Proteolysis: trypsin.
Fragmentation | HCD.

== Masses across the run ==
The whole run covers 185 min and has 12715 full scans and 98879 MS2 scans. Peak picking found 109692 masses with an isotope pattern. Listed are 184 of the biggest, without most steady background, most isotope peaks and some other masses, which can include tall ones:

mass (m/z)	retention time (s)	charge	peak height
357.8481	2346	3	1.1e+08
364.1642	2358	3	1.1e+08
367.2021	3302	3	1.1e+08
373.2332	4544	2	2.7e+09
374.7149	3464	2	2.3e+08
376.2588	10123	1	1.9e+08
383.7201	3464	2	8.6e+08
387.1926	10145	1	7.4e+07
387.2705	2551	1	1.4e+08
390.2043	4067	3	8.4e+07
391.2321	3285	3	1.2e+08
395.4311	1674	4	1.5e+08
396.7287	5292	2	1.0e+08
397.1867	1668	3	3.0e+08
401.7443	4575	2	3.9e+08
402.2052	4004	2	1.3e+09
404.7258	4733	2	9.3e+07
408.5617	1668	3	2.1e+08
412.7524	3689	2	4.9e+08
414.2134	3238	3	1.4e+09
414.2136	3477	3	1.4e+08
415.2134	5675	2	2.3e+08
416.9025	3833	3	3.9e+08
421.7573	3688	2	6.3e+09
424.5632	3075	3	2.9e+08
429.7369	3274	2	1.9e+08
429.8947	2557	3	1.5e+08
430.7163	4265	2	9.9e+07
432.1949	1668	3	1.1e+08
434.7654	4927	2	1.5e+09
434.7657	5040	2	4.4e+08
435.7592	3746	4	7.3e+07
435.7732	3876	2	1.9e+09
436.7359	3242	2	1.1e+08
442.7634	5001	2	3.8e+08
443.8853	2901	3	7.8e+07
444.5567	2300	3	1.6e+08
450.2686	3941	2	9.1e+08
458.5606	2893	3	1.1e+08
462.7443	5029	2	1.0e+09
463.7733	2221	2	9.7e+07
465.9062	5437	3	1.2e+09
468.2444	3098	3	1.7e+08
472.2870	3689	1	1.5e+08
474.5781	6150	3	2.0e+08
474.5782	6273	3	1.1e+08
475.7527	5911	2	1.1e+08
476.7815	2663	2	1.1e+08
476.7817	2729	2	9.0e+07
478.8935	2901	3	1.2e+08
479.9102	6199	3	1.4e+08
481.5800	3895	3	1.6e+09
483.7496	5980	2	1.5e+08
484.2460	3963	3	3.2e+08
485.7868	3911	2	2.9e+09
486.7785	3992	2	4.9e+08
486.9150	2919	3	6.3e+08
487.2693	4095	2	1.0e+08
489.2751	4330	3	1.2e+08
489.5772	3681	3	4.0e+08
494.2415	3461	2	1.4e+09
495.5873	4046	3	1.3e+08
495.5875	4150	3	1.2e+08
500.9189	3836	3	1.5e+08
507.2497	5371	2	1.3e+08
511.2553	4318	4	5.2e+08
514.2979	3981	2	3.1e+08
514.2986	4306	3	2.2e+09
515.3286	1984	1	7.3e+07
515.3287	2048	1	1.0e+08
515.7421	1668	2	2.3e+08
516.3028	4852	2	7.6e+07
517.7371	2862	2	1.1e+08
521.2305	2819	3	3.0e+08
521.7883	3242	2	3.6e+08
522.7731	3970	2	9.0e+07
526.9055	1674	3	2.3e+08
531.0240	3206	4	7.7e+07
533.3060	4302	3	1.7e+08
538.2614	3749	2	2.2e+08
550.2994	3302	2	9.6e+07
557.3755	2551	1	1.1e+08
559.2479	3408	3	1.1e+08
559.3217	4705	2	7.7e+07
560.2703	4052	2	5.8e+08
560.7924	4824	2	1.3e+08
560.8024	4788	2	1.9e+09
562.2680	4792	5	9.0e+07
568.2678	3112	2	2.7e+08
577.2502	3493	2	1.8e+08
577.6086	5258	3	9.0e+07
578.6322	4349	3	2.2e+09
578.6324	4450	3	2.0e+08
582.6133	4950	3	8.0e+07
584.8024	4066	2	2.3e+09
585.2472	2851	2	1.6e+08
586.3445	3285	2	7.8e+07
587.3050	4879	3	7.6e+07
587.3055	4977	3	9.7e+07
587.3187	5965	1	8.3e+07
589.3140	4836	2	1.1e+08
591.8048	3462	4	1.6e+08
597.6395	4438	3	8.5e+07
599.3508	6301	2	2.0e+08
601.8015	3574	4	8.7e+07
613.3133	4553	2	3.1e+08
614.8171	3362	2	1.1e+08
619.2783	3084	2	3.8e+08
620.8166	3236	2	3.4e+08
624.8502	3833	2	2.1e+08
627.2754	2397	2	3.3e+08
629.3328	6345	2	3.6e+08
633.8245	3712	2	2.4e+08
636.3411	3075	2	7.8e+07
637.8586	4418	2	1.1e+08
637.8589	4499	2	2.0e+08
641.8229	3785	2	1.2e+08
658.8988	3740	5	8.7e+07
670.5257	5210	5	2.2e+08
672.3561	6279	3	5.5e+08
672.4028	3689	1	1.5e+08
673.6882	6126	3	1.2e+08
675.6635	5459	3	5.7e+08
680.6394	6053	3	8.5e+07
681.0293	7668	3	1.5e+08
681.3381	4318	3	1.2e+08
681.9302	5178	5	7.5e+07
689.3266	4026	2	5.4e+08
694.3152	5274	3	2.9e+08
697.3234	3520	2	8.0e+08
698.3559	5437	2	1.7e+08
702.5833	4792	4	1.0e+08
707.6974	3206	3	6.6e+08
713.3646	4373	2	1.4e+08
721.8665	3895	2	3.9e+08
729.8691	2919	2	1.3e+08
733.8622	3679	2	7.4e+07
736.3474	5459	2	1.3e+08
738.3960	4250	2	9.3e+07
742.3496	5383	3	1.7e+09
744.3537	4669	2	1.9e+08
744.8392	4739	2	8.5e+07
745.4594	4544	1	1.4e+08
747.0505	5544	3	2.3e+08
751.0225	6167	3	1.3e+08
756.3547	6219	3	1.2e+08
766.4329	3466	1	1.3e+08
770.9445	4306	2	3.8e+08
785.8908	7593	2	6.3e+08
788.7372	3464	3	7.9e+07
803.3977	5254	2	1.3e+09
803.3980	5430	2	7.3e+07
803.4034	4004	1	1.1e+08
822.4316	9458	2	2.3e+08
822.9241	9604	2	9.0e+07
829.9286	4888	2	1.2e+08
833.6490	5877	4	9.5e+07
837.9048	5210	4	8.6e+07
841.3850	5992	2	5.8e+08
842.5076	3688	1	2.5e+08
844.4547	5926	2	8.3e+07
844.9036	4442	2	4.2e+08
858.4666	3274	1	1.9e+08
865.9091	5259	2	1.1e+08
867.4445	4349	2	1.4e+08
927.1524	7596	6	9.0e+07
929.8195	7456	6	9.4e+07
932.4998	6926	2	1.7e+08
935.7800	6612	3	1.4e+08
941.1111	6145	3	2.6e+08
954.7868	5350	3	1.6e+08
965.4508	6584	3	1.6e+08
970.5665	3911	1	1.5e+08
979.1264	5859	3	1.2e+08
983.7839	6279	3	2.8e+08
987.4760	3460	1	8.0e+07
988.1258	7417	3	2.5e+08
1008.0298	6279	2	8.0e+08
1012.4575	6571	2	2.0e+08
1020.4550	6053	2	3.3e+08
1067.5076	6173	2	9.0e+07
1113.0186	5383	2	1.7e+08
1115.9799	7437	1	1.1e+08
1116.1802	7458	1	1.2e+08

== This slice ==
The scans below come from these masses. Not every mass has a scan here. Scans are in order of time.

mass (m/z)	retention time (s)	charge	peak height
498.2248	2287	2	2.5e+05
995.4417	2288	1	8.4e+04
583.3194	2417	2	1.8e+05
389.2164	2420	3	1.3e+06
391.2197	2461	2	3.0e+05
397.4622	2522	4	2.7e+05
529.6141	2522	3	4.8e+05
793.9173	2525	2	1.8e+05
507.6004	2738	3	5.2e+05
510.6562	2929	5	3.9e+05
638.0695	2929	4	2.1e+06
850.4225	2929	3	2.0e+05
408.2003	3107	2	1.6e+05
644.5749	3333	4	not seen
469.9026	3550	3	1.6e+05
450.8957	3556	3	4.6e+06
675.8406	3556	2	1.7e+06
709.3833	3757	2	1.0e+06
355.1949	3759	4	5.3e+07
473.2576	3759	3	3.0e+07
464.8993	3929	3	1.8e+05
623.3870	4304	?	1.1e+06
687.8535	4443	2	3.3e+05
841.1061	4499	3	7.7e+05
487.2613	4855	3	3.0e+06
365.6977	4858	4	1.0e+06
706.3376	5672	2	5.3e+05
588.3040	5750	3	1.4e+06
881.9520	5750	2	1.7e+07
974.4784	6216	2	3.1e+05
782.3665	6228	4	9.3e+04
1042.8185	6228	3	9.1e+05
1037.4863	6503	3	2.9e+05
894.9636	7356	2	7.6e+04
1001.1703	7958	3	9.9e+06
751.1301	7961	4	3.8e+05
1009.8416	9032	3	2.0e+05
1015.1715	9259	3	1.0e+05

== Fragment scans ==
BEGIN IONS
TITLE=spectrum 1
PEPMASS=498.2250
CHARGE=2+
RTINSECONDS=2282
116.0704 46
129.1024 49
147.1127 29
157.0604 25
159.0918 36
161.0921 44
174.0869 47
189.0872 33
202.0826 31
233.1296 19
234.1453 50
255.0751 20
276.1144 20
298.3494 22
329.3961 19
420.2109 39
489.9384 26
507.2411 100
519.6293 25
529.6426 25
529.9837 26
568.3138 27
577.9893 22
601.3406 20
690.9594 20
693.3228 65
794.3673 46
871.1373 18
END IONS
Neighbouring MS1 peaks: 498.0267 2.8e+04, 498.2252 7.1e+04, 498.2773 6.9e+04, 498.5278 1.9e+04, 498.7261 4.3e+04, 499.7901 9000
Plausible peptides:
  NSTWSGESK, 99%
Labelled peaks: {"y1-H2O": 129.1024, "y1": 147.1127, "imm W": 159.0918, "internal-ST-CO": 161.0921, "a2": 174.0869, "internal-ST": 189.0872, "b2": 202.0826, "y2": 234.1453, "y4": 420.2109, "y5": 507.2411, "y6": 693.3228, "y7": 794.3673}

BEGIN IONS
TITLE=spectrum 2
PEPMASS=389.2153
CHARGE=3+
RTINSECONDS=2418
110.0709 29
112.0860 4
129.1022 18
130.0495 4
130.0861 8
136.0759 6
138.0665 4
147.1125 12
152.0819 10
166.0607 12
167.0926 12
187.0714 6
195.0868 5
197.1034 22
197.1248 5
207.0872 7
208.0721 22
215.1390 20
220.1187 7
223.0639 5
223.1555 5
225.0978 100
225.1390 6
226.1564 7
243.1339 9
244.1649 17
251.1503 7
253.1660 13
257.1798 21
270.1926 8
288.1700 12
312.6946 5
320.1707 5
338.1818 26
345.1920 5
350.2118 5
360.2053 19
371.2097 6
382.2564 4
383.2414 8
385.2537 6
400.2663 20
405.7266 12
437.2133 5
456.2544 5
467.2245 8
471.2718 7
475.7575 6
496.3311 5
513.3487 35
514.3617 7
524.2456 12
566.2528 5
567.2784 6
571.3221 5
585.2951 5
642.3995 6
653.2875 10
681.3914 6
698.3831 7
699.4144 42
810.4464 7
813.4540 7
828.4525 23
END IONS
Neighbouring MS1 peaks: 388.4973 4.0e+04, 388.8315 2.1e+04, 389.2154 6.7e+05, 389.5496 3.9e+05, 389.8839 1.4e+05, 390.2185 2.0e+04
Plausible peptides:
  SHLEGELRPK, 99%
Labelled peaks: {"imm H": 110.0709, "imm R-NH3": 112.0860, "y1-H2O": 129.1022, "y1-NH3": 130.0861, "y1": 147.1125, "internal-EG": 187.0714, "a2": 197.1034, "b2-H2O": 207.0872, "internal-LE-CO": 215.1390, "internal-HL-CO": 223.1555, "b2": 225.0978, "y2-H2O": 226.1564, "internal-LE": 243.1339, "y2": 244.1649, "internal-HL": 251.1503, "y4^2": 257.1798, "internal-LR": 270.1926, "y5-H2O^2": 312.6946, "b3-H2O": 320.1707, "b3": 338.1818, "y6^2": 350.2118, "y9^3": 360.2053, "y3-H2O": 382.2564, "y3-NH3": 383.2414, "y3": 400.2663, "y7-H2O^2": 405.7266, "internal-HLEG": 437.2133, "internal-GELR": 456.2544, "b4": 467.2245, "y8^2": 471.2718, "y4": 513.3487, "b5": 524.2456, "b6": 653.2875, "y6": 699.4144, "y7-H2O": 810.4464, "y7": 828.4525}

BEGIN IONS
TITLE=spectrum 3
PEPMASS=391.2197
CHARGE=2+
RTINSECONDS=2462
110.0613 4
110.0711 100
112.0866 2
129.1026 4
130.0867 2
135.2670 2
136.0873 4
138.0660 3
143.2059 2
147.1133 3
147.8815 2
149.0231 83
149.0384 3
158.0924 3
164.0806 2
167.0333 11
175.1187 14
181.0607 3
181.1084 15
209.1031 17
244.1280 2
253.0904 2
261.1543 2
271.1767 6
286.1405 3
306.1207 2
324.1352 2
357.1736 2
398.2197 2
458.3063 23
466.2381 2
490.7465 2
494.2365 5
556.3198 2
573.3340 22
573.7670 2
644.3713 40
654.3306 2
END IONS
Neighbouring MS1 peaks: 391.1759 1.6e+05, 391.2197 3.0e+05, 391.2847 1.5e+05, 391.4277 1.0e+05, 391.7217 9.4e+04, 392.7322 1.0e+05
Plausible peptides:
  HADGLLR, 99%
Labelled peaks: {"imm H": 110.0711, "imm R-NH3": 112.0866, "y1-NH3": 158.0924, "y1": 175.1187, "a2": 181.1084, "b2": 209.1031, "y2-NH3": 271.1767, "internal-DGL": 286.1405, "b3-H2O": 306.1207, "internal-ADGL": 357.1736, "y4": 458.3063, "a5": 466.2381, "b5": 494.2365, "y5": 573.3340, "y6": 644.3713}

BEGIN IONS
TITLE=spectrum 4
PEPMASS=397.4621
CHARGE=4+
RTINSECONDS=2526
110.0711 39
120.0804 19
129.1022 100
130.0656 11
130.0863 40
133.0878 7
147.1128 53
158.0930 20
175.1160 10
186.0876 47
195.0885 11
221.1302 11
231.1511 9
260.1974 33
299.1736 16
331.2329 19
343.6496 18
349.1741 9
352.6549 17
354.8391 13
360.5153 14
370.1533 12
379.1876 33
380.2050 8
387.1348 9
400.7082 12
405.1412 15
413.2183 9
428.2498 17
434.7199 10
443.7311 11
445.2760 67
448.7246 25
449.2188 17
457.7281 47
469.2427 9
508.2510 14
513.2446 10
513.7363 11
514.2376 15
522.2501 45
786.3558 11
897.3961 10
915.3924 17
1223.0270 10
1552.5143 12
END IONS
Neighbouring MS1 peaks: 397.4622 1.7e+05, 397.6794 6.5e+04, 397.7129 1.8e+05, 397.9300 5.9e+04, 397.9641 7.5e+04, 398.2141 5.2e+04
Plausible peptides:
  KTFQGHTNEVNAIK, 99%
Labelled peaks: {"imm H": 110.0711, "imm F": 120.0804, "y1-H2O": 129.1022, "y1-NH3": 130.0863, "y1": 147.1128, "internal-QG-CO": 158.0930, "internal-QG": 186.0876, "internal-GH": 195.0885, "y2": 260.1974, "internal-NAI": 299.1736, "y3": 331.2329, "b7^2": 400.7082, "y4-NH3": 428.2498, "y4": 445.2760, "b8-H2O^2": 448.7246, "b8-NH3^2": 449.2188, "b8^2": 457.7281, "b9-H2O^2": 513.2446, "b9-NH3^2": 513.7363, "b9^2": 522.2501}

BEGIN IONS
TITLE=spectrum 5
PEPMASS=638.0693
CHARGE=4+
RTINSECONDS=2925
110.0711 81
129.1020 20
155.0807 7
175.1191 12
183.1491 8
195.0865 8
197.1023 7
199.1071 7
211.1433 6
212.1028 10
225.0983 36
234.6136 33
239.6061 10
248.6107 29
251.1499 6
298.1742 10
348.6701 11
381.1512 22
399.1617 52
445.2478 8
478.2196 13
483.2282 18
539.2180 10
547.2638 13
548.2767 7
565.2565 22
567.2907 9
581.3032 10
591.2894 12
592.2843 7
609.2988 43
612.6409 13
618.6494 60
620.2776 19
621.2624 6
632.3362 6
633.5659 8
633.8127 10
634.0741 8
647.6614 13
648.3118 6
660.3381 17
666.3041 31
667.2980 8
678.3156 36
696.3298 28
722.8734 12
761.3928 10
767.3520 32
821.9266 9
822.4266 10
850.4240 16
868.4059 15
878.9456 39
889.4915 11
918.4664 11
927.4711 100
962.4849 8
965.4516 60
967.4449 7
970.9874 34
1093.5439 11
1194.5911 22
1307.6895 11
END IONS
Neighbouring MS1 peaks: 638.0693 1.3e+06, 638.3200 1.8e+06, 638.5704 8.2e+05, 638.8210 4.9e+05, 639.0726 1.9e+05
Plausible peptides:
  HSSSPLSPGGPTHLTKPTTTSSSER, 99%
Labelled peaks: {"imm H": 110.0711, "internal-PG": 155.0807, "y1": 175.1191, "internal-PL-CO": 183.1491, "a2": 197.1023, "internal-PT": 199.1071, "internal-PL": 211.1433, "internal-PGG": 212.1028, "b2": 225.0983, "b5-H2O^2": 239.6061, "b5^2": 248.6107, "internal-HL": 251.1499, "internal-SPL": 298.1742, "b7^2": 348.6701, "b4-H2O": 381.1512, "b4": 399.1617, "y4": 478.2196, "y9^2": 483.2282, "internal-PGGPTH": 547.2638, "y15^3": 548.2767, "y5": 565.2565, "y16^3": 567.2907, "a6": 581.3032, "b6-H2O": 591.2894, "b6": 609.2988, "y18^3": 618.6494, "prec-H2O^4": 633.5659, "prec-NH3^4": 633.8127, "y19^3": 647.6614, "y6": 666.3041, "b7-H2O": 678.3156, "b7": 696.3298, "y13^2": 722.8734, "y7": 767.3520, "y15^2": 821.9266, "y15^2 isotope": 822.4266, "y16^2": 850.4240, "y8": 868.4059, "y17^2": 878.9456, "y18-H2O^2": 918.4664, "y18^2": 927.4711, "y9": 965.4516, "y19^2": 970.9874, "y10": 1093.5439, "y11": 1194.5911, "y12": 1307.6895}

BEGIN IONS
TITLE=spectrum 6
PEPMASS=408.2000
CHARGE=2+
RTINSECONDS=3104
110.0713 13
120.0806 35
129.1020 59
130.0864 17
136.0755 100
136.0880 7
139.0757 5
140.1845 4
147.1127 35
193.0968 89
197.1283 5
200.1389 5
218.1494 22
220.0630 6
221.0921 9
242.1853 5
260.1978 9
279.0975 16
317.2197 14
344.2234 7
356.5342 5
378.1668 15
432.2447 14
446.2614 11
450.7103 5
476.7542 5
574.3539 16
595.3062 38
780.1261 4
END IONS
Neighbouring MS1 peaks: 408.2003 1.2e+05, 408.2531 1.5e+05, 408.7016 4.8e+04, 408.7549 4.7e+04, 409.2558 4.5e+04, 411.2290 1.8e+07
Plausible peptides:
  GYYDVAK, 99%
Labelled peaks: {"y1-H2O": 129.1020, "y1-NH3": 130.0864, "imm Y": 136.0755, "y1": 147.1127, "a2": 193.0968, "y2-H2O": 200.1389, "y2": 218.1494, "b2": 221.0921, "internal-YD": 279.0975, "y3": 317.2197, "internal-YDV": 378.1668, "y4": 432.2447, "y5": 595.3062}

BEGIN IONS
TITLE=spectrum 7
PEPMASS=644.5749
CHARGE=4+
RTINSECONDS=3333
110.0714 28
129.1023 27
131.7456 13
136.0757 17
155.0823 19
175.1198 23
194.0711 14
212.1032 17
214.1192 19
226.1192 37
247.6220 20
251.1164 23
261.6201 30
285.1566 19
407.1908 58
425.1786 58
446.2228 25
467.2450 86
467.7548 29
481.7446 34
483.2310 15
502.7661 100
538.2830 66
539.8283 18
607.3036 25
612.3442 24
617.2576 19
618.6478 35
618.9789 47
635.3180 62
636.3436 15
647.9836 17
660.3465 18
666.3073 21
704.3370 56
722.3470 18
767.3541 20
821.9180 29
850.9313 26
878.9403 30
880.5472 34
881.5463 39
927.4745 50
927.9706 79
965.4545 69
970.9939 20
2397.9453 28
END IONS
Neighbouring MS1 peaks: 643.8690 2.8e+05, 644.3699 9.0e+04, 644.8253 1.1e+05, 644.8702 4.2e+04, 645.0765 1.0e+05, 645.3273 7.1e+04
Plausible peptides:
  [Delta:H(2)C(2)]-HSSSPLSPGGPTHLTKPTTTSSSER, 30%
Labelled peaks: {"imm H": 110.0714, "internal-PG": 155.0823, "y1": 175.1198, "internal-PGG": 212.1032, "b2": 251.1164, "b5^2": 261.6201, "b4": 425.1786, "y9^2": 483.2310, "y10-H2O^2": 538.2830, "y18^3": 618.6478, "y18^3 isotope": 618.9789, "b6": 635.3180, "y6": 666.3073, "b7-H2O": 704.3370, "b7": 722.3470, "y7": 767.3541, "y15^2": 821.9180, "y17^2": 878.9403, "y18^2": 927.4745, "y18^2 isotope": 927.9706, "y9": 965.4545, "y19^2": 970.9939}

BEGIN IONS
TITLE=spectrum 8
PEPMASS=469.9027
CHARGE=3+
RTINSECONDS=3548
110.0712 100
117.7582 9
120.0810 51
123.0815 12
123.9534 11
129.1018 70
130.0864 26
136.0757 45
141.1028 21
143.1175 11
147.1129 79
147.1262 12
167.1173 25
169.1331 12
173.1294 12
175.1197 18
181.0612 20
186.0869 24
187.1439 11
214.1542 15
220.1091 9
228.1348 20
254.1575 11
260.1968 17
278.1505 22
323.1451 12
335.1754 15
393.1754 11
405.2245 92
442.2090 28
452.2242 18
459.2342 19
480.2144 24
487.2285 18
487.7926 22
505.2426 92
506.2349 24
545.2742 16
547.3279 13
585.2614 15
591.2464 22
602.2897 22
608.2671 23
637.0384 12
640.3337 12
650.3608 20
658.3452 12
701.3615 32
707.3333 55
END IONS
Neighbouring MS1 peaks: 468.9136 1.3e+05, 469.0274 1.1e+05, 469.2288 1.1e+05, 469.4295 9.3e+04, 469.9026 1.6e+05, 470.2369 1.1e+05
Plausible peptides:
  KFNDPVVQSDMK, 60%
  [Carbamidomethyl]-KFGDPVVQSDMK, 25%
Labelled peaks (top candidate): {"imm F": 120.0810, "y1-H2O": 129.1018, "y1-NH3": 130.0864, "y1": 147.1129, "y2": 278.1505, "y3": 393.1754, "y8^2": 452.2242, "y4": 480.2144, "b4-H2O": 487.2285, "b4": 505.2426, "b5-NH3": 585.2614, "y5-NH3": 591.2464, "b5": 602.2897, "y5": 608.2671, "b6": 701.3615, "y6": 707.3333}

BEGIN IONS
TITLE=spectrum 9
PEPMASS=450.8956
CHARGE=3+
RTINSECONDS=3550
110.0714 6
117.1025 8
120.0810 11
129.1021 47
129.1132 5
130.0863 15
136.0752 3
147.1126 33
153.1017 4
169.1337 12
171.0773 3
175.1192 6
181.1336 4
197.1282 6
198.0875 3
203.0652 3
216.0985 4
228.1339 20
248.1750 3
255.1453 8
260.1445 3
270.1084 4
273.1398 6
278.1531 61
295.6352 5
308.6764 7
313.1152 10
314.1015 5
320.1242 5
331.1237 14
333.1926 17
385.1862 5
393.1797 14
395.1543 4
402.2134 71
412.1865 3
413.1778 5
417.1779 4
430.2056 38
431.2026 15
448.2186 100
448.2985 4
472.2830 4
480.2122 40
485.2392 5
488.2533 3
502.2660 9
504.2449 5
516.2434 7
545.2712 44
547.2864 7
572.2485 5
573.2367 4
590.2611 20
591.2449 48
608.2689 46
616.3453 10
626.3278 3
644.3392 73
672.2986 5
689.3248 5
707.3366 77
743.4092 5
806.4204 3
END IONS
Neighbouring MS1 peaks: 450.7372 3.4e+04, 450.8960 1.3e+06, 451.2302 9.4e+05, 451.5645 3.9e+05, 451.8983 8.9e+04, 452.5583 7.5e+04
Plausible peptides:
  KFGDPVVQSDMK, 99%
Labelled peaks: {"imm F": 120.0810, "y1-H2O": 129.1021, "y1-NH3": 130.0863, "y1": 147.1126, "internal-PV-CO": 169.1337, "internal-PV": 197.1282, "internal-SD": 203.0652, "b4-NH3^2": 216.0985, "internal-VQ": 228.1339, "a2": 248.1750, "y2-H2O": 260.1445, "internal-GDP": 270.1084, "b5^2": 273.1398, "y2": 278.1531, "y5-H2O^2": 295.6352, "internal-QSD-H2O": 313.1152, "internal-FGD": 320.1242, "internal-QSD": 331.1237, "b3": 333.1926, "y3": 393.1797, "internal-FGDP": 417.1779, "b4-H2O": 430.2056, "b4": 448.2186, "y4": 480.2122, "b5": 545.2712, "y5-H2O": 590.2611, "y5-NH3": 591.2449, "y5": 608.2689, "a6": 616.3453, "b6-H2O": 626.3278, "b6": 644.3392, "y6-H2O": 689.3248, "y6": 707.3366, "b7": 743.4092}

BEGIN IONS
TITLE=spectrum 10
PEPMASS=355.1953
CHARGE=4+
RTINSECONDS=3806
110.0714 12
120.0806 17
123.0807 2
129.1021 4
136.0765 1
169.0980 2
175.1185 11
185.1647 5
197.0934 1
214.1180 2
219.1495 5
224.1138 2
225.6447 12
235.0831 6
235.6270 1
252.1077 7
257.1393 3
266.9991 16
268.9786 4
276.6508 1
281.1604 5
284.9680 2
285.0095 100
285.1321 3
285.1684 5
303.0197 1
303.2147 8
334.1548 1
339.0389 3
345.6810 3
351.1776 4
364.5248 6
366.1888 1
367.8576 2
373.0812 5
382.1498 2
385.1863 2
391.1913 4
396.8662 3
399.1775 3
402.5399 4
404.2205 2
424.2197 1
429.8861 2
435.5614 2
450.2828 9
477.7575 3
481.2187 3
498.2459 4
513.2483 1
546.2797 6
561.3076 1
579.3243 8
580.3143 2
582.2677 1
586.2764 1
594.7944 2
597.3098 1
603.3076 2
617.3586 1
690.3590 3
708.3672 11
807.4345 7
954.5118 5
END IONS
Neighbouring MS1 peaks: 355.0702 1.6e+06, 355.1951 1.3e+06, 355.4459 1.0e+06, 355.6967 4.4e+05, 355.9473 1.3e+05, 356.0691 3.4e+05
Plausible peptides:
  LVNHFVEEFKR, 99%
Labelled peaks: {"imm H": 110.0714, "imm F": 120.0806, "y1": 175.1185, "a2": 185.1647, "y3^2": 225.6447, "y4-H2O^2": 281.1604, "y2": 303.2147, "y5-H2O^2": 345.6810, "internal-VNH": 351.1776, "y8^3": 364.5248, "internal-NHF": 399.1775, "y9^3": 402.5399, "y6^2": 404.2205, "y10^3": 435.5614, "y3": 450.2828, "y7^2": 477.7575, "internal-VNHF": 498.2459, "internal-HFVE": 513.2483, "y8^2": 546.2797, "y4-H2O": 561.3076, "y4": 579.3243, "y9-NH3^2": 594.7944, "y9^2": 603.3076, "y5-H2O": 690.3590, "y5": 708.3672, "y6": 807.4345, "y7": 954.5118}

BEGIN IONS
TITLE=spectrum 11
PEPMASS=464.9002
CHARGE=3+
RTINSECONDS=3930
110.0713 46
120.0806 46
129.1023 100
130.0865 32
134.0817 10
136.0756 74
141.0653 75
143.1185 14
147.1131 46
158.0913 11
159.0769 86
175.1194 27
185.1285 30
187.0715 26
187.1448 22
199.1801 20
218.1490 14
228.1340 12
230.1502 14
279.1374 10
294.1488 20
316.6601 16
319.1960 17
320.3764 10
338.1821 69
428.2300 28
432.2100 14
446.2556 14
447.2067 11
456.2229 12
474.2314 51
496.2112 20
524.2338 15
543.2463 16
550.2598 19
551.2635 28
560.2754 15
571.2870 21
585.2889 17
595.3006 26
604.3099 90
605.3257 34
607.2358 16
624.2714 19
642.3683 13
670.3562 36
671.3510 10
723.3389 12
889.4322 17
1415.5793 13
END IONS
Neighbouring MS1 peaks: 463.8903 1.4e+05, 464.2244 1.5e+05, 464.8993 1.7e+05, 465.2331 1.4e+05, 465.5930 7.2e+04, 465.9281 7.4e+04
Plausible peptides:
  [Delta:H(2)C(2)]-KFGDPVVQSDM[Oxidation]K, 85%
Labelled peaks: {"imm F": 120.0806, "y1-H2O": 129.1023, "y1-NH3": 130.0865, "y1": 147.1131, "y2-CH4SO": 230.1502, "y2": 294.1488, "y4-CH4SO": 432.2100, "b4-H2O": 456.2229, "b4": 474.2314, "y4": 496.2112, "b5": 571.2870, "y5-NH3": 607.2358, "y5": 624.2714, "b6": 670.3562, "y6": 723.3389}

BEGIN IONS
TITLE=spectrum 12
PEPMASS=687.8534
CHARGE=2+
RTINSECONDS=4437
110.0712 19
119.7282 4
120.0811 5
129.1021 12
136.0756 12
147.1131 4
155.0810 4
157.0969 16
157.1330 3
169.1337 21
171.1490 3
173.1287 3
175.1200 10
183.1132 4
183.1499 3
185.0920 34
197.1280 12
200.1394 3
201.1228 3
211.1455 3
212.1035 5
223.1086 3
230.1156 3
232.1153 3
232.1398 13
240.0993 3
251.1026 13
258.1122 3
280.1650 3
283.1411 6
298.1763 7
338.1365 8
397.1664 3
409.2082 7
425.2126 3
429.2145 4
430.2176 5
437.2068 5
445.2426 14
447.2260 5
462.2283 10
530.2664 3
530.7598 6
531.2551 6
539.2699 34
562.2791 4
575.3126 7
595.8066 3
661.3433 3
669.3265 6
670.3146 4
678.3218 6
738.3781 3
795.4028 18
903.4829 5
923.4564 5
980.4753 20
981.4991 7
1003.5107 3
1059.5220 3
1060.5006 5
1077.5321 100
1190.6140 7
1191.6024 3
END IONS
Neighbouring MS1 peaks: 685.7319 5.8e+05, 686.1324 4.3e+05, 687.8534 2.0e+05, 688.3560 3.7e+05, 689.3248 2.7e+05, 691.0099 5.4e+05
Plausible peptides:
  SPIPGQGYLGTER, 99%
Labelled peaks: {"imm Y": 136.0756, "internal-PG": 155.0810, "a2": 157.0969, "y1": 175.1200, "internal-PI-CO": 183.1499, "b2": 185.0920, "internal-PI": 211.1455, "b3-H2O": 280.1650, "internal-PGQ": 283.1411, "b3": 298.1763, "y4": 462.2283, "y10-H2O^2": 530.2664, "y10-NH3^2": 530.7598, "y10^2": 539.2699, "y5": 575.3126, "y11^2": 595.8066, "y6": 738.3781, "y7": 795.4028, "y8": 923.4564, "y9": 980.4753, "y10-H2O": 1059.5220, "y10-NH3": 1060.5006, "y10": 1077.5321, "y11": 1190.6140}

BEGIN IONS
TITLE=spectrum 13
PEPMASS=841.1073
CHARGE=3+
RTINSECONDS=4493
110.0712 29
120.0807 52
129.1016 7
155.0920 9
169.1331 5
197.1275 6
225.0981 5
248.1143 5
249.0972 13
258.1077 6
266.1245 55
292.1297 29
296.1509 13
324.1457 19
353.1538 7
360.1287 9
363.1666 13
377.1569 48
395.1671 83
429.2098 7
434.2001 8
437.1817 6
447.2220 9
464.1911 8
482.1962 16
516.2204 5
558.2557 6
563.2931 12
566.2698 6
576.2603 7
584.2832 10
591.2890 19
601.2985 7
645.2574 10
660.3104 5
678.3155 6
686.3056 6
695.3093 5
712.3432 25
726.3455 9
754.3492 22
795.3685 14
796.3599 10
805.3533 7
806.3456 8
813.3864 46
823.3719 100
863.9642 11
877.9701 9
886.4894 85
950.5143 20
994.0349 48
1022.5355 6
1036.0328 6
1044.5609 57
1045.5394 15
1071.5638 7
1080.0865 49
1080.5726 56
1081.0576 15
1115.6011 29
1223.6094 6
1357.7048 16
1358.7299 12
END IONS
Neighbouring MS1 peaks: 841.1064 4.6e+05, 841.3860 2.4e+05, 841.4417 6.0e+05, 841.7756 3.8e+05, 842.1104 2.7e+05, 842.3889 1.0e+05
Plausible peptides:
  SGFAATSQPGPR[Dimethyl]LPFIQHSQNPR, 35%
Labelled peaks: {"imm H": 110.0712, "imm F": 120.0807, "b3": 292.1297, "internal-QHS": 353.1538, "b4": 363.1666, "b5": 434.2001, "y5-NH3": 584.2832, "y5": 601.2985, "y15-NH3^2": 877.9701, "y15^2": 886.4894, "y16^2": 950.5143, "y17^2": 994.0349, "y18-NH3^2": 1036.0328, "y18^2": 1044.5609, "y19-NH3^2": 1071.5638, "y19^2": 1080.0865, "y20^2": 1115.6011, "y10": 1223.6094}

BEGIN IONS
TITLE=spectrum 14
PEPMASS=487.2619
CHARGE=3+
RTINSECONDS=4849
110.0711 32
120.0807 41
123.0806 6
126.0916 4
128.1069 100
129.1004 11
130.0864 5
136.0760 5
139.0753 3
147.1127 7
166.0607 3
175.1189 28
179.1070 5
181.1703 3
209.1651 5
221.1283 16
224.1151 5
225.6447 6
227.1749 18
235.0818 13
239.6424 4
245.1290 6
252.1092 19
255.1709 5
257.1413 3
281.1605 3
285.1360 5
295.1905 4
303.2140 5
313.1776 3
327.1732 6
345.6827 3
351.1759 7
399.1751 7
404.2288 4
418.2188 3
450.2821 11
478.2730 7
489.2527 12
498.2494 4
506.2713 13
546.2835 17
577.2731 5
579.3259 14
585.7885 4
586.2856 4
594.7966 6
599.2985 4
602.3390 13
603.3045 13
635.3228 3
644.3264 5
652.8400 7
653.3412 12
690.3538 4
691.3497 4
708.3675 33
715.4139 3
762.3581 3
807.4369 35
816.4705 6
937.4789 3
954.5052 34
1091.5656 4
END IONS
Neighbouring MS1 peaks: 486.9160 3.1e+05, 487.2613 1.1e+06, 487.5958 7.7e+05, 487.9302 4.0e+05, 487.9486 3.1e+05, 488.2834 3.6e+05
Compared with scan 10, this peptide measures about 42.01 Da heavier. Shared peaks include that scan's y3, y3^2, y4, y5, y6, y7, y8^2 and y9^2.
Plausible peptides:
  [Acetyl]-LVNHFVEEFKR, 90%
Labelled peaks: {"imm H": 110.0711, "imm F": 120.0807, "a1": 128.1069, "y1": 175.1189, "internal-NH-CO": 224.1151, "y3^2": 225.6447, "a2": 227.1749, "b4-NH3^2": 245.1290, "internal-NH": 252.1092, "b2": 255.1709, "internal-HF-CO": 257.1413, "y4-H2O^2": 281.1605, "internal-HF": 285.1360, "y2": 303.2140, "b5^2": 327.1732, "y5-H2O^2": 345.6827, "internal-VNH": 351.1759, "internal-NHF": 399.1751, "y3": 450.2821, "internal-VNHF": 498.2494, "b4": 506.2713, "y8^2": 546.2835, "y4": 579.3259, "y9-NH3^2": 594.7966, "y9^2": 603.3045, "y10-NH3^2": 644.3264, "y10^2": 652.8400, "b5": 653.3412, "y5-H2O": 690.3538, "y5": 708.3675, "y6": 807.4369, "y7-NH3": 937.4789, "y7": 954.5052, "y8": 1091.5656}

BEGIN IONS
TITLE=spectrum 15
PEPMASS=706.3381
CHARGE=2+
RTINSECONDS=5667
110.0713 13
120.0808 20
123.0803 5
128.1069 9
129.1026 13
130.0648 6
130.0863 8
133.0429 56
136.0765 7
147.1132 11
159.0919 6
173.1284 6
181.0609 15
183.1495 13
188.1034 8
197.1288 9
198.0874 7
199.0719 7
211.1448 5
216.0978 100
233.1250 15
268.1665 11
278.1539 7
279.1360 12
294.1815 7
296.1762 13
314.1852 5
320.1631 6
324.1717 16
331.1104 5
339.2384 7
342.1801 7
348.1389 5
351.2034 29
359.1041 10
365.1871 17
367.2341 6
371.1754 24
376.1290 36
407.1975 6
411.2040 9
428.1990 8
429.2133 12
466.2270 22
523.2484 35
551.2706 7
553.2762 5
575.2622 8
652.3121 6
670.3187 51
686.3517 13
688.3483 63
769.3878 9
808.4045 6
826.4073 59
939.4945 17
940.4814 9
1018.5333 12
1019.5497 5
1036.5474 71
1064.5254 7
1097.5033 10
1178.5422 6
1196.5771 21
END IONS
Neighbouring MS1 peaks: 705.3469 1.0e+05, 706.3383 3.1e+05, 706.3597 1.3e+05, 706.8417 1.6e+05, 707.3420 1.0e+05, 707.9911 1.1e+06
Plausible peptides:
  SQC[Carbamidomethyl]PIGVFGN[Deamidated]GFK, 99%
Labelled peaks: {"imm F": 120.0808, "y1-H2O": 129.1026, "y1-NH3": 130.0863, "imm C(cam)": 133.0429, "y1": 147.1132, "internal-PI-CO": 183.1495, "a2": 188.1034, "b2-H2O": 198.0874, "b2-NH3": 199.0719, "internal-PI": 211.1448, "b2": 216.0978, "internal-PIG": 268.1665, "y2": 294.1815, "y3": 351.2034, "b3-NH3": 359.1041, "internal-PIGV": 367.2341, "internal-C[Carbamidomethyl]PI": 371.1754, "b3": 376.1290, "internal-C[Carbamidomethyl]PIG": 428.1990, "y4": 466.2270, "y5": 523.2484, "y6": 670.3187, "y7": 769.3878, "y8": 826.4073, "y9": 939.4945, "y10": 1036.5474, "y11": 1196.5771}

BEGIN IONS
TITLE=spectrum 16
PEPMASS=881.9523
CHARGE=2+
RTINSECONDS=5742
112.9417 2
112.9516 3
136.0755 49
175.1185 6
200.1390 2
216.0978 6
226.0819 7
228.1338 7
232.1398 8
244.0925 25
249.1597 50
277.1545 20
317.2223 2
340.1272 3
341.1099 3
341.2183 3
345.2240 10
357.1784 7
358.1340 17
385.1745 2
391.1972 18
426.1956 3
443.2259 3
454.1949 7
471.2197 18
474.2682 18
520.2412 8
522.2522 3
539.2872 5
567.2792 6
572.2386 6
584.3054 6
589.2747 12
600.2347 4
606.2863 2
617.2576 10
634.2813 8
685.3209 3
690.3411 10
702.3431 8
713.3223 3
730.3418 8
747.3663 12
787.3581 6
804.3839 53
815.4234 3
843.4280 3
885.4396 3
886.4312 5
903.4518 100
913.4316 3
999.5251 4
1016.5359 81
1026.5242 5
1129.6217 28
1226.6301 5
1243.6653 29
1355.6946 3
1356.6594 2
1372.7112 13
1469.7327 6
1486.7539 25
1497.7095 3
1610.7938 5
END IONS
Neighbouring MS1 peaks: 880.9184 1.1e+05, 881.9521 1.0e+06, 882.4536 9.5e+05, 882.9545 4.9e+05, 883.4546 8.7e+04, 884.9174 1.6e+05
Plausible peptides:
  YINENLIVNTDELGR, 99%
Labelled peaks: {"imm Y": 136.0755, "y1": 175.1185, "internal-IN-CO": 200.1390, "internal-NT": 216.0978, "internal-NE-H2O": 226.0819, "internal-IN": 228.1338, "y2": 232.1398, "internal-NE": 244.0925, "a2": 249.1597, "b2": 277.1545, "internal-NEN-H2O": 340.1272, "internal-NLI": 341.2183, "y3": 345.2240, "internal-INE": 357.1784, "internal-NEN": 358.1340, "b3": 391.1972, "y8-H2O^2": 443.2259, "internal-INEN": 471.2197, "y4": 474.2682, "b4": 520.2412, "a5": 606.2863, "b5-NH3": 617.2576, "b5": 634.2813, "y6": 690.3411, "b6-NH3": 730.3418, "b6": 747.3663, "y7-NH3": 787.3581, "y7": 804.3839, "b7-NH3": 843.4280, "y8-H2O": 885.4396, "y8-NH3": 886.4312, "y8": 903.4518, "y9": 1016.5359, "y10": 1129.6217, "y11-NH3": 1226.6301, "y11": 1243.6653, "y12": 1372.7112, "y13-NH3": 1469.7327, "y13": 1486.7539}

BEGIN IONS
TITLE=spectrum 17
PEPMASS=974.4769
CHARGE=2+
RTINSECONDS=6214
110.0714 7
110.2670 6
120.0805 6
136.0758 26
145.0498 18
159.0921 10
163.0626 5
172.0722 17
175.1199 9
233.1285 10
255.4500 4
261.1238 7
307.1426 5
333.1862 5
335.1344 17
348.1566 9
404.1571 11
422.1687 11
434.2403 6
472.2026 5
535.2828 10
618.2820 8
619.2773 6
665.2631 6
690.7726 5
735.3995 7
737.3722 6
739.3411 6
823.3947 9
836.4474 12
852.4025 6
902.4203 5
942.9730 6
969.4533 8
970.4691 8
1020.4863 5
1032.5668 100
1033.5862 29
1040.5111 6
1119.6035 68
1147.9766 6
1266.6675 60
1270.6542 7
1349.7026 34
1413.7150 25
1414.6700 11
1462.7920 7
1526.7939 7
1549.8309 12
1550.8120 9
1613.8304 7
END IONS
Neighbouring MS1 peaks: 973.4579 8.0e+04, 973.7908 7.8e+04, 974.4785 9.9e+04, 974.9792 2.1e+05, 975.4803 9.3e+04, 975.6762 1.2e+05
Plausible peptides:
  NGYSLM[Oxidation]FSPVTSLTTASR, 99%
Labelled peaks: {"imm F": 120.0805, "imm Y": 136.0758, "b2": 172.0722, "y1": 175.1199, "a3": 307.1426, "y3": 333.1862, "b3": 335.1344, "b4-H2O": 404.1571, "b4": 422.1687, "y4": 434.2403, "y5": 535.2828, "b6-NH3": 665.2631, "y7": 735.3995, "y8": 836.4474, "y10": 1032.5668, "y11": 1119.6035, "y12": 1266.6675, "y13-CH4SO": 1349.7026, "y13": 1413.7150, "y14-CH4SO": 1462.7920, "y14": 1526.7939, "y15-CH4SO": 1549.8309, "y15": 1613.8304}

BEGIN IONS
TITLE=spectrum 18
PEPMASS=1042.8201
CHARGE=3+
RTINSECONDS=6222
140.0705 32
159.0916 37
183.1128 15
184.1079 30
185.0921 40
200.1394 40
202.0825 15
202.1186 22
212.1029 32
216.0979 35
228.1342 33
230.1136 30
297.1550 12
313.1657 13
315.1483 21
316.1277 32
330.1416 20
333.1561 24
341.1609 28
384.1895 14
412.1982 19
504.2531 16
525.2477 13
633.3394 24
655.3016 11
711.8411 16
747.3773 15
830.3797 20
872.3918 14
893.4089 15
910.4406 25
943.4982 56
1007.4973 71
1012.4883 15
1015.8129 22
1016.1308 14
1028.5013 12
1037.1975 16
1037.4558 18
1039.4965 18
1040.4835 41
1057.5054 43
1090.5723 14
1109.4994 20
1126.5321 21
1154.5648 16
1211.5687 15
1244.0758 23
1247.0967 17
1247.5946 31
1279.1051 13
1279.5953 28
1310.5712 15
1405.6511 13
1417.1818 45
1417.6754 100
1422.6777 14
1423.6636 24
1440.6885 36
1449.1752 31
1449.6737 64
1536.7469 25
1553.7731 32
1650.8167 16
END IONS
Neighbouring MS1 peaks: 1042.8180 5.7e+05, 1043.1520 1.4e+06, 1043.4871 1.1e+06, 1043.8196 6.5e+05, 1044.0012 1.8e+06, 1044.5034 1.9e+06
Plausible peptides:
  QTPGWAWEDRPSSTGSTQFPYNPLTM[Oxidation]R, 90%
Labelled peaks: {"imm W": 159.0916, "a2": 202.1186, "y3^2": 212.1029, "b2": 230.1136, "internal-PGW": 341.1609, "b4": 384.1895, "internal-PGWA": 412.1982, "y8^2": 504.2531, "y5": 633.3394, "y6": 747.3773, "b16^2": 872.3918, "y7-NH3": 893.4089, "y7": 910.4406, "y8-CH4SO": 943.4982, "y8": 1007.4973, "y18^2": 1028.5013, "y9-CH4SO": 1090.5723, "y9": 1154.5648, "y22-CH4SO^2": 1247.0967, "y22-CH4SO^2 isotope": 1247.5946, "y22^2": 1279.1051, "y25^2": 1449.1752, "y25^2 isotope": 1449.6737}

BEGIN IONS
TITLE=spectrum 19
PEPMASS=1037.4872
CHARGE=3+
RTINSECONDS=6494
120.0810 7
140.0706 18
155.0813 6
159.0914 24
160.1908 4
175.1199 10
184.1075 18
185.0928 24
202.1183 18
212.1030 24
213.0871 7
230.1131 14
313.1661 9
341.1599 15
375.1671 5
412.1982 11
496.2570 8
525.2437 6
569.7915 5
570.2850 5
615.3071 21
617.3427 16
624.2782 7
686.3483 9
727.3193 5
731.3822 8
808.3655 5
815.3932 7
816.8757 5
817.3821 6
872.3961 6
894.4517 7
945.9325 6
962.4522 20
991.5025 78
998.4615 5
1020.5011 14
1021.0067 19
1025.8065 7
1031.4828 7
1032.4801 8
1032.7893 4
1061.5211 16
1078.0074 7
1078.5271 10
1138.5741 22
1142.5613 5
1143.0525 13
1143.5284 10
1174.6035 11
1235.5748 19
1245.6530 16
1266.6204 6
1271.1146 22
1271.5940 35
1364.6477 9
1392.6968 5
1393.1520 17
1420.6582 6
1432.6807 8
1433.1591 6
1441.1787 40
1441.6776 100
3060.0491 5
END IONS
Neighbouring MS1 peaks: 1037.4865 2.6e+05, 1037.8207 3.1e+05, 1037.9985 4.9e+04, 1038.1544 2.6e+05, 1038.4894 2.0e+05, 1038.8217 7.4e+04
Compared with scan 18, this peptide measures about 16.00 Da lighter. Recurring here: that scan's b2 and b16^2. Moved by the same mass, divided by the ion's charge: scan 18's y5 to 617.3427, y6 to 731.3822, y7 to 894.4517, y8 to 991.5025, y8^2 to 496.2570.
Plausible peptides:
  QTPGWAWEDRPSSTGSTQFPYNPLTMR, 99%
Labelled peaks: {"imm F": 120.0810, "internal-PG": 155.0813, "imm W": 159.0914, "y1": 175.1199, "internal-PS": 185.0928, "a2": 202.1183, "b2-H2O": 212.1030, "b2-NH3": 213.0871, "b2": 230.1131, "internal-PGW": 341.1599, "internal-PYN": 375.1671, "internal-PGWA": 412.1982, "y8^2": 496.2570, "y9^2": 569.7915, "y5": 617.3427, "b6-NH3": 624.2782, "internal-PYNPLT": 686.3483, "internal-PGWAWE": 727.3193, "y6": 731.3822, "b16^2": 872.3961, "y7": 894.4517, "y8": 991.5025, "y18^2": 1020.5011, "y18^2 isotope": 1021.0067, "prec-H2O^3": 1031.4828, "y19^2": 1078.0074, "y9": 1138.5741, "y21^2": 1235.5748, "y10": 1266.6204, "y22^2": 1271.1146, "y25-NH3^2": 1432.6807, "y25^2": 1441.1787, "y25^2 isotope": 1441.6776}

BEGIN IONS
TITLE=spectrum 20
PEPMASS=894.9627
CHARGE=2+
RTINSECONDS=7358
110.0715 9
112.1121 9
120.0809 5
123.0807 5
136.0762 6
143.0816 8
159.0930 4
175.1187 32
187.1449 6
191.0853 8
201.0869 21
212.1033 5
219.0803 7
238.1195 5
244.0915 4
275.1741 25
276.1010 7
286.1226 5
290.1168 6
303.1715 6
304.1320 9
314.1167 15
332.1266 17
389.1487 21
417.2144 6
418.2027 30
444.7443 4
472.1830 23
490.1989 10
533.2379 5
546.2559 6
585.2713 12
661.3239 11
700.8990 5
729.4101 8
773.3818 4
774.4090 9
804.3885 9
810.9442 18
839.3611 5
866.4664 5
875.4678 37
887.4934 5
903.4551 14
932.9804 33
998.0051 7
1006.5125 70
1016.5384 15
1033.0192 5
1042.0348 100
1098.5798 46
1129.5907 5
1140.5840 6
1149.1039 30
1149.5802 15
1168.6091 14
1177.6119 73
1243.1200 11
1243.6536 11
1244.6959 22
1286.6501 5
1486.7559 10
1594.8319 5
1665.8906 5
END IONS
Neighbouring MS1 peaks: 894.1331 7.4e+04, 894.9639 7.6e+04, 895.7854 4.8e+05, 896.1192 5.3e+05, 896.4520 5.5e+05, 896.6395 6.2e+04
Against scan 16, this peptide measures about 26.02 Da heavier. Recurring here: that scan's y1, y7, y8, y9, y11 and y13. Shifted by that mass: that scan's b2 to 303.1715, b3 to 417.2144, b4 to 546.2559, b6 to 773.3818.
Plausible peptides:
  [Delta:H(2)C(2)]-YINENLIVNTDELGR, 75%
Labelled peaks: {"imm Y": 136.0762, "y1": 175.1187, "a2": 275.1741, "b2": 303.1715, "b3": 417.2144, "b4": 546.2559, "b6": 773.3818, "y7": 804.3885, "y8": 903.4551, "y9": 1016.5384, "y11": 1243.6536, "y13": 1486.7559}

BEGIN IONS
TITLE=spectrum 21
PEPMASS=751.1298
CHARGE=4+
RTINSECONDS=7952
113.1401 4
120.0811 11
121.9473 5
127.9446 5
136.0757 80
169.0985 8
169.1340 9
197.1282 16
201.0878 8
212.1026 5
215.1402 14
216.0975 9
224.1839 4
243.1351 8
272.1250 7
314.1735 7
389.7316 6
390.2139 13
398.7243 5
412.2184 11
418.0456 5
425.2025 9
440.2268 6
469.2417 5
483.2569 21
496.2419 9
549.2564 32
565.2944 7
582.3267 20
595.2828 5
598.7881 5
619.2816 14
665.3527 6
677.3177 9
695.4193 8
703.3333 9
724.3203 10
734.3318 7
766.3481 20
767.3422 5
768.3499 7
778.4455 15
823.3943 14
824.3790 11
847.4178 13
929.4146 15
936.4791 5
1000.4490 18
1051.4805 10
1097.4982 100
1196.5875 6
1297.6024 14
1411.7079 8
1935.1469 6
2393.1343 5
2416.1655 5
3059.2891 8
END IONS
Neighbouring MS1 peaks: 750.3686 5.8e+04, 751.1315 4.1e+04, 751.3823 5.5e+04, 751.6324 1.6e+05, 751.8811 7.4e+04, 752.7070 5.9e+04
Plausible peptides:
  EIAEAYLGYPVTNAVITVPAYFNDSQR, 90%
Labelled peaks: {"imm F": 120.0811, "imm Y": 136.0757, "internal-PA": 169.0985, "internal-PV-CO": 169.1340, "internal-PV": 197.1282, "internal-AE": 201.0878, "a2": 215.1402, "internal-TN": 216.0975, "b2": 243.1351, "internal-AEA": 272.1250, "b3": 314.1735, "y3": 390.2139, "internal-PVTN": 412.2184, "b4-H2O": 425.2025, "internal-PVTNA": 483.2569, "b5-H2O": 496.2419, "y9^2": 549.2564, "internal-PVTNAV": 582.3267, "y10^2": 598.7881, "y5": 619.2816, "b6": 677.3177, "y6": 766.3481, "b8": 847.4178, "y7": 929.4146, "y8": 1000.4490, "y9": 1097.4982, "y10": 1196.5875, "y11": 1297.6024}

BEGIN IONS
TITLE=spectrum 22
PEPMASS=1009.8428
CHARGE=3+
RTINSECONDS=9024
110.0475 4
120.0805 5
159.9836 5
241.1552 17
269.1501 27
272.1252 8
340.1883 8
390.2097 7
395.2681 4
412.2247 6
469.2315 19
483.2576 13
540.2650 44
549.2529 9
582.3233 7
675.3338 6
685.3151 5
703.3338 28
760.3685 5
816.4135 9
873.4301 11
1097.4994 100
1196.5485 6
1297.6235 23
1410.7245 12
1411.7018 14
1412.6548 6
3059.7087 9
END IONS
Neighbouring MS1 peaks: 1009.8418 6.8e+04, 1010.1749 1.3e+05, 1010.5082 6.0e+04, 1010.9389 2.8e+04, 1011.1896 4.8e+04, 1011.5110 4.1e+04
Plausible peptides:
  [Delta:H(2)C(2)]-EIAEAYLGYPVTNAVITVPAYFNDSQR, 40%
Labelled peaks: {"imm F": 120.0805, "a2": 241.1552, "b2": 269.1501, "internal-AEA": 272.1252, "b3": 340.1883, "y3": 390.2097, "b4": 469.2315, "internal-PVTNA": 483.2576, "b5": 540.2650, "y9^2": 549.2529, "internal-PVTNAV": 582.3233, "a6": 675.3338, "b6-H2O": 685.3151, "b6": 703.3338, "b7": 816.4135, "b8": 873.4301, "y9": 1097.4994, "y10": 1196.5485, "y11": 1297.6235, "y12": 1410.7245}

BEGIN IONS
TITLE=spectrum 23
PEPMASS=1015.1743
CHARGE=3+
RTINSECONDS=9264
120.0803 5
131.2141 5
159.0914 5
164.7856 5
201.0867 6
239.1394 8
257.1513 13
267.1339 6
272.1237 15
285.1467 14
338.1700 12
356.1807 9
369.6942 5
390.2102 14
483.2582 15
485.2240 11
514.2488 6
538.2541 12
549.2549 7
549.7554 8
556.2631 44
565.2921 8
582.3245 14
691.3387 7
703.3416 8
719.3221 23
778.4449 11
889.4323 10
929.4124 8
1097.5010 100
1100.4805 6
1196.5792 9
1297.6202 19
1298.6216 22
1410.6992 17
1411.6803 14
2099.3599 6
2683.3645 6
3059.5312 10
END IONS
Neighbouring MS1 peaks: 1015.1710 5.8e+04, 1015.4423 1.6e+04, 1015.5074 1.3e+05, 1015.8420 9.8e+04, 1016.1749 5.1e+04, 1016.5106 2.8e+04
Plausible peptides:
  [Acetyl]-EIAEAYLGYPVTNAVITVPAYFNDSQR, 40%
Labelled peaks: {"imm F": 120.0803, "internal-AE": 201.0867, "a2": 257.1513, "b2-H2O": 267.1339, "internal-AEA": 272.1237, "b2": 285.1467, "b3-H2O": 338.1700, "b3": 356.1807, "y3": 390.2102, "internal-PVTNA": 483.2582, "b4": 485.2240, "b5-H2O": 538.2541, "y9^2": 549.2549, "y9^2 isotope": 549.7554, "b5": 556.2631, "internal-PVTNAV": 582.3245, "b6": 719.3221, "b8": 889.4323, "y7": 929.4124, "y9": 1097.5010, "y10": 1196.5792, "y11": 1297.6202, "y11 isotope": 1298.6216, "y12": 1410.6992}

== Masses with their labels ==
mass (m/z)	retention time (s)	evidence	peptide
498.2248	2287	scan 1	NSTWSGESK
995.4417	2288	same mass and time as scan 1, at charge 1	NSTWSGESK
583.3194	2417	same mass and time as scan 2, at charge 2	SHLEGELRPK
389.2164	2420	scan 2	SHLEGELRPK
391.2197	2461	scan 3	HADGLLR
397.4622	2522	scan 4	KTFQGHTNEVNAIK
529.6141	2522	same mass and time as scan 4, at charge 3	KTFQGHTNEVNAIK
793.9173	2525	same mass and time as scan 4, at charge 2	KTFQGHTNEVNAIK
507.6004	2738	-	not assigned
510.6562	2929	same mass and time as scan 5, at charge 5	HSSSPLSPGGPTHLTKPTTTSSSER
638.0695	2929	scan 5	HSSSPLSPGGPTHLTKPTTTSSSER
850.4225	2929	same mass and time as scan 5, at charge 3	HSSSPLSPGGPTHLTKPTTTSSSER
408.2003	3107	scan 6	GYYDVAK
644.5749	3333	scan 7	[Delta:H(2)C(2)]-HSSSPLSPGGPTHLTKPTTTSSSER (only a guess)
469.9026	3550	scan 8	KFNDPVVQSDMK (uncertain)
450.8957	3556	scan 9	KFGDPVVQSDMK
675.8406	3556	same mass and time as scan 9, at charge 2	KFGDPVVQSDMK
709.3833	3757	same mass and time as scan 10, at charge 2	LVNHFVEEFKR
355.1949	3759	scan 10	LVNHFVEEFKR
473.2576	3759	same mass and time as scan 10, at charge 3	LVNHFVEEFKR
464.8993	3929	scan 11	[Delta:H(2)C(2)]-KFGDPVVQSDM[Oxidation]K
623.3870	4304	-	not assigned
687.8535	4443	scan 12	SPIPGQGYLGTER
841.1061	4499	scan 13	SGFAATSQPGPR[Dimethyl]LPFIQHSQNPR (only a guess)
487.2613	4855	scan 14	[Acetyl]-LVNHFVEEFKR
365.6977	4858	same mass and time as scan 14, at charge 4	[Acetyl]-LVNHFVEEFKR
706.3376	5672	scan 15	SQC[Carbamidomethyl]PIGVFGN[Deamidated]GFK
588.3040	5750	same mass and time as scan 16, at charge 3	YINENLIVNTDELGR
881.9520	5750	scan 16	YINENLIVNTDELGR
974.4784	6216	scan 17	NGYSLM[Oxidation]FSPVTSLTTASR
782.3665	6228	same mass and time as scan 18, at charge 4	QTPGWAWEDRPSSTGSTQFPYNPLTM[Oxidation]R
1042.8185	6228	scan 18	QTPGWAWEDRPSSTGSTQFPYNPLTM[Oxidation]R
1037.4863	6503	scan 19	QTPGWAWEDRPSSTGSTQFPYNPLTMR
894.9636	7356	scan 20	[Delta:H(2)C(2)]-YINENLIVNTDELGR (uncertain)
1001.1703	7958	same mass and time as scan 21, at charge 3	EIAEAYLGYPVTNAVITVPAYFNDSQR
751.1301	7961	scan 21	EIAEAYLGYPVTNAVITVPAYFNDSQR
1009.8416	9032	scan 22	[Delta:H(2)C(2)]-EIAEAYLGYPVTNAVITVPAYFNDSQR (only a guess)
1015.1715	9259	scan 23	[Acetyl]-EIAEAYLGYPVTNAVITVPAYFNDSQR (only a guess)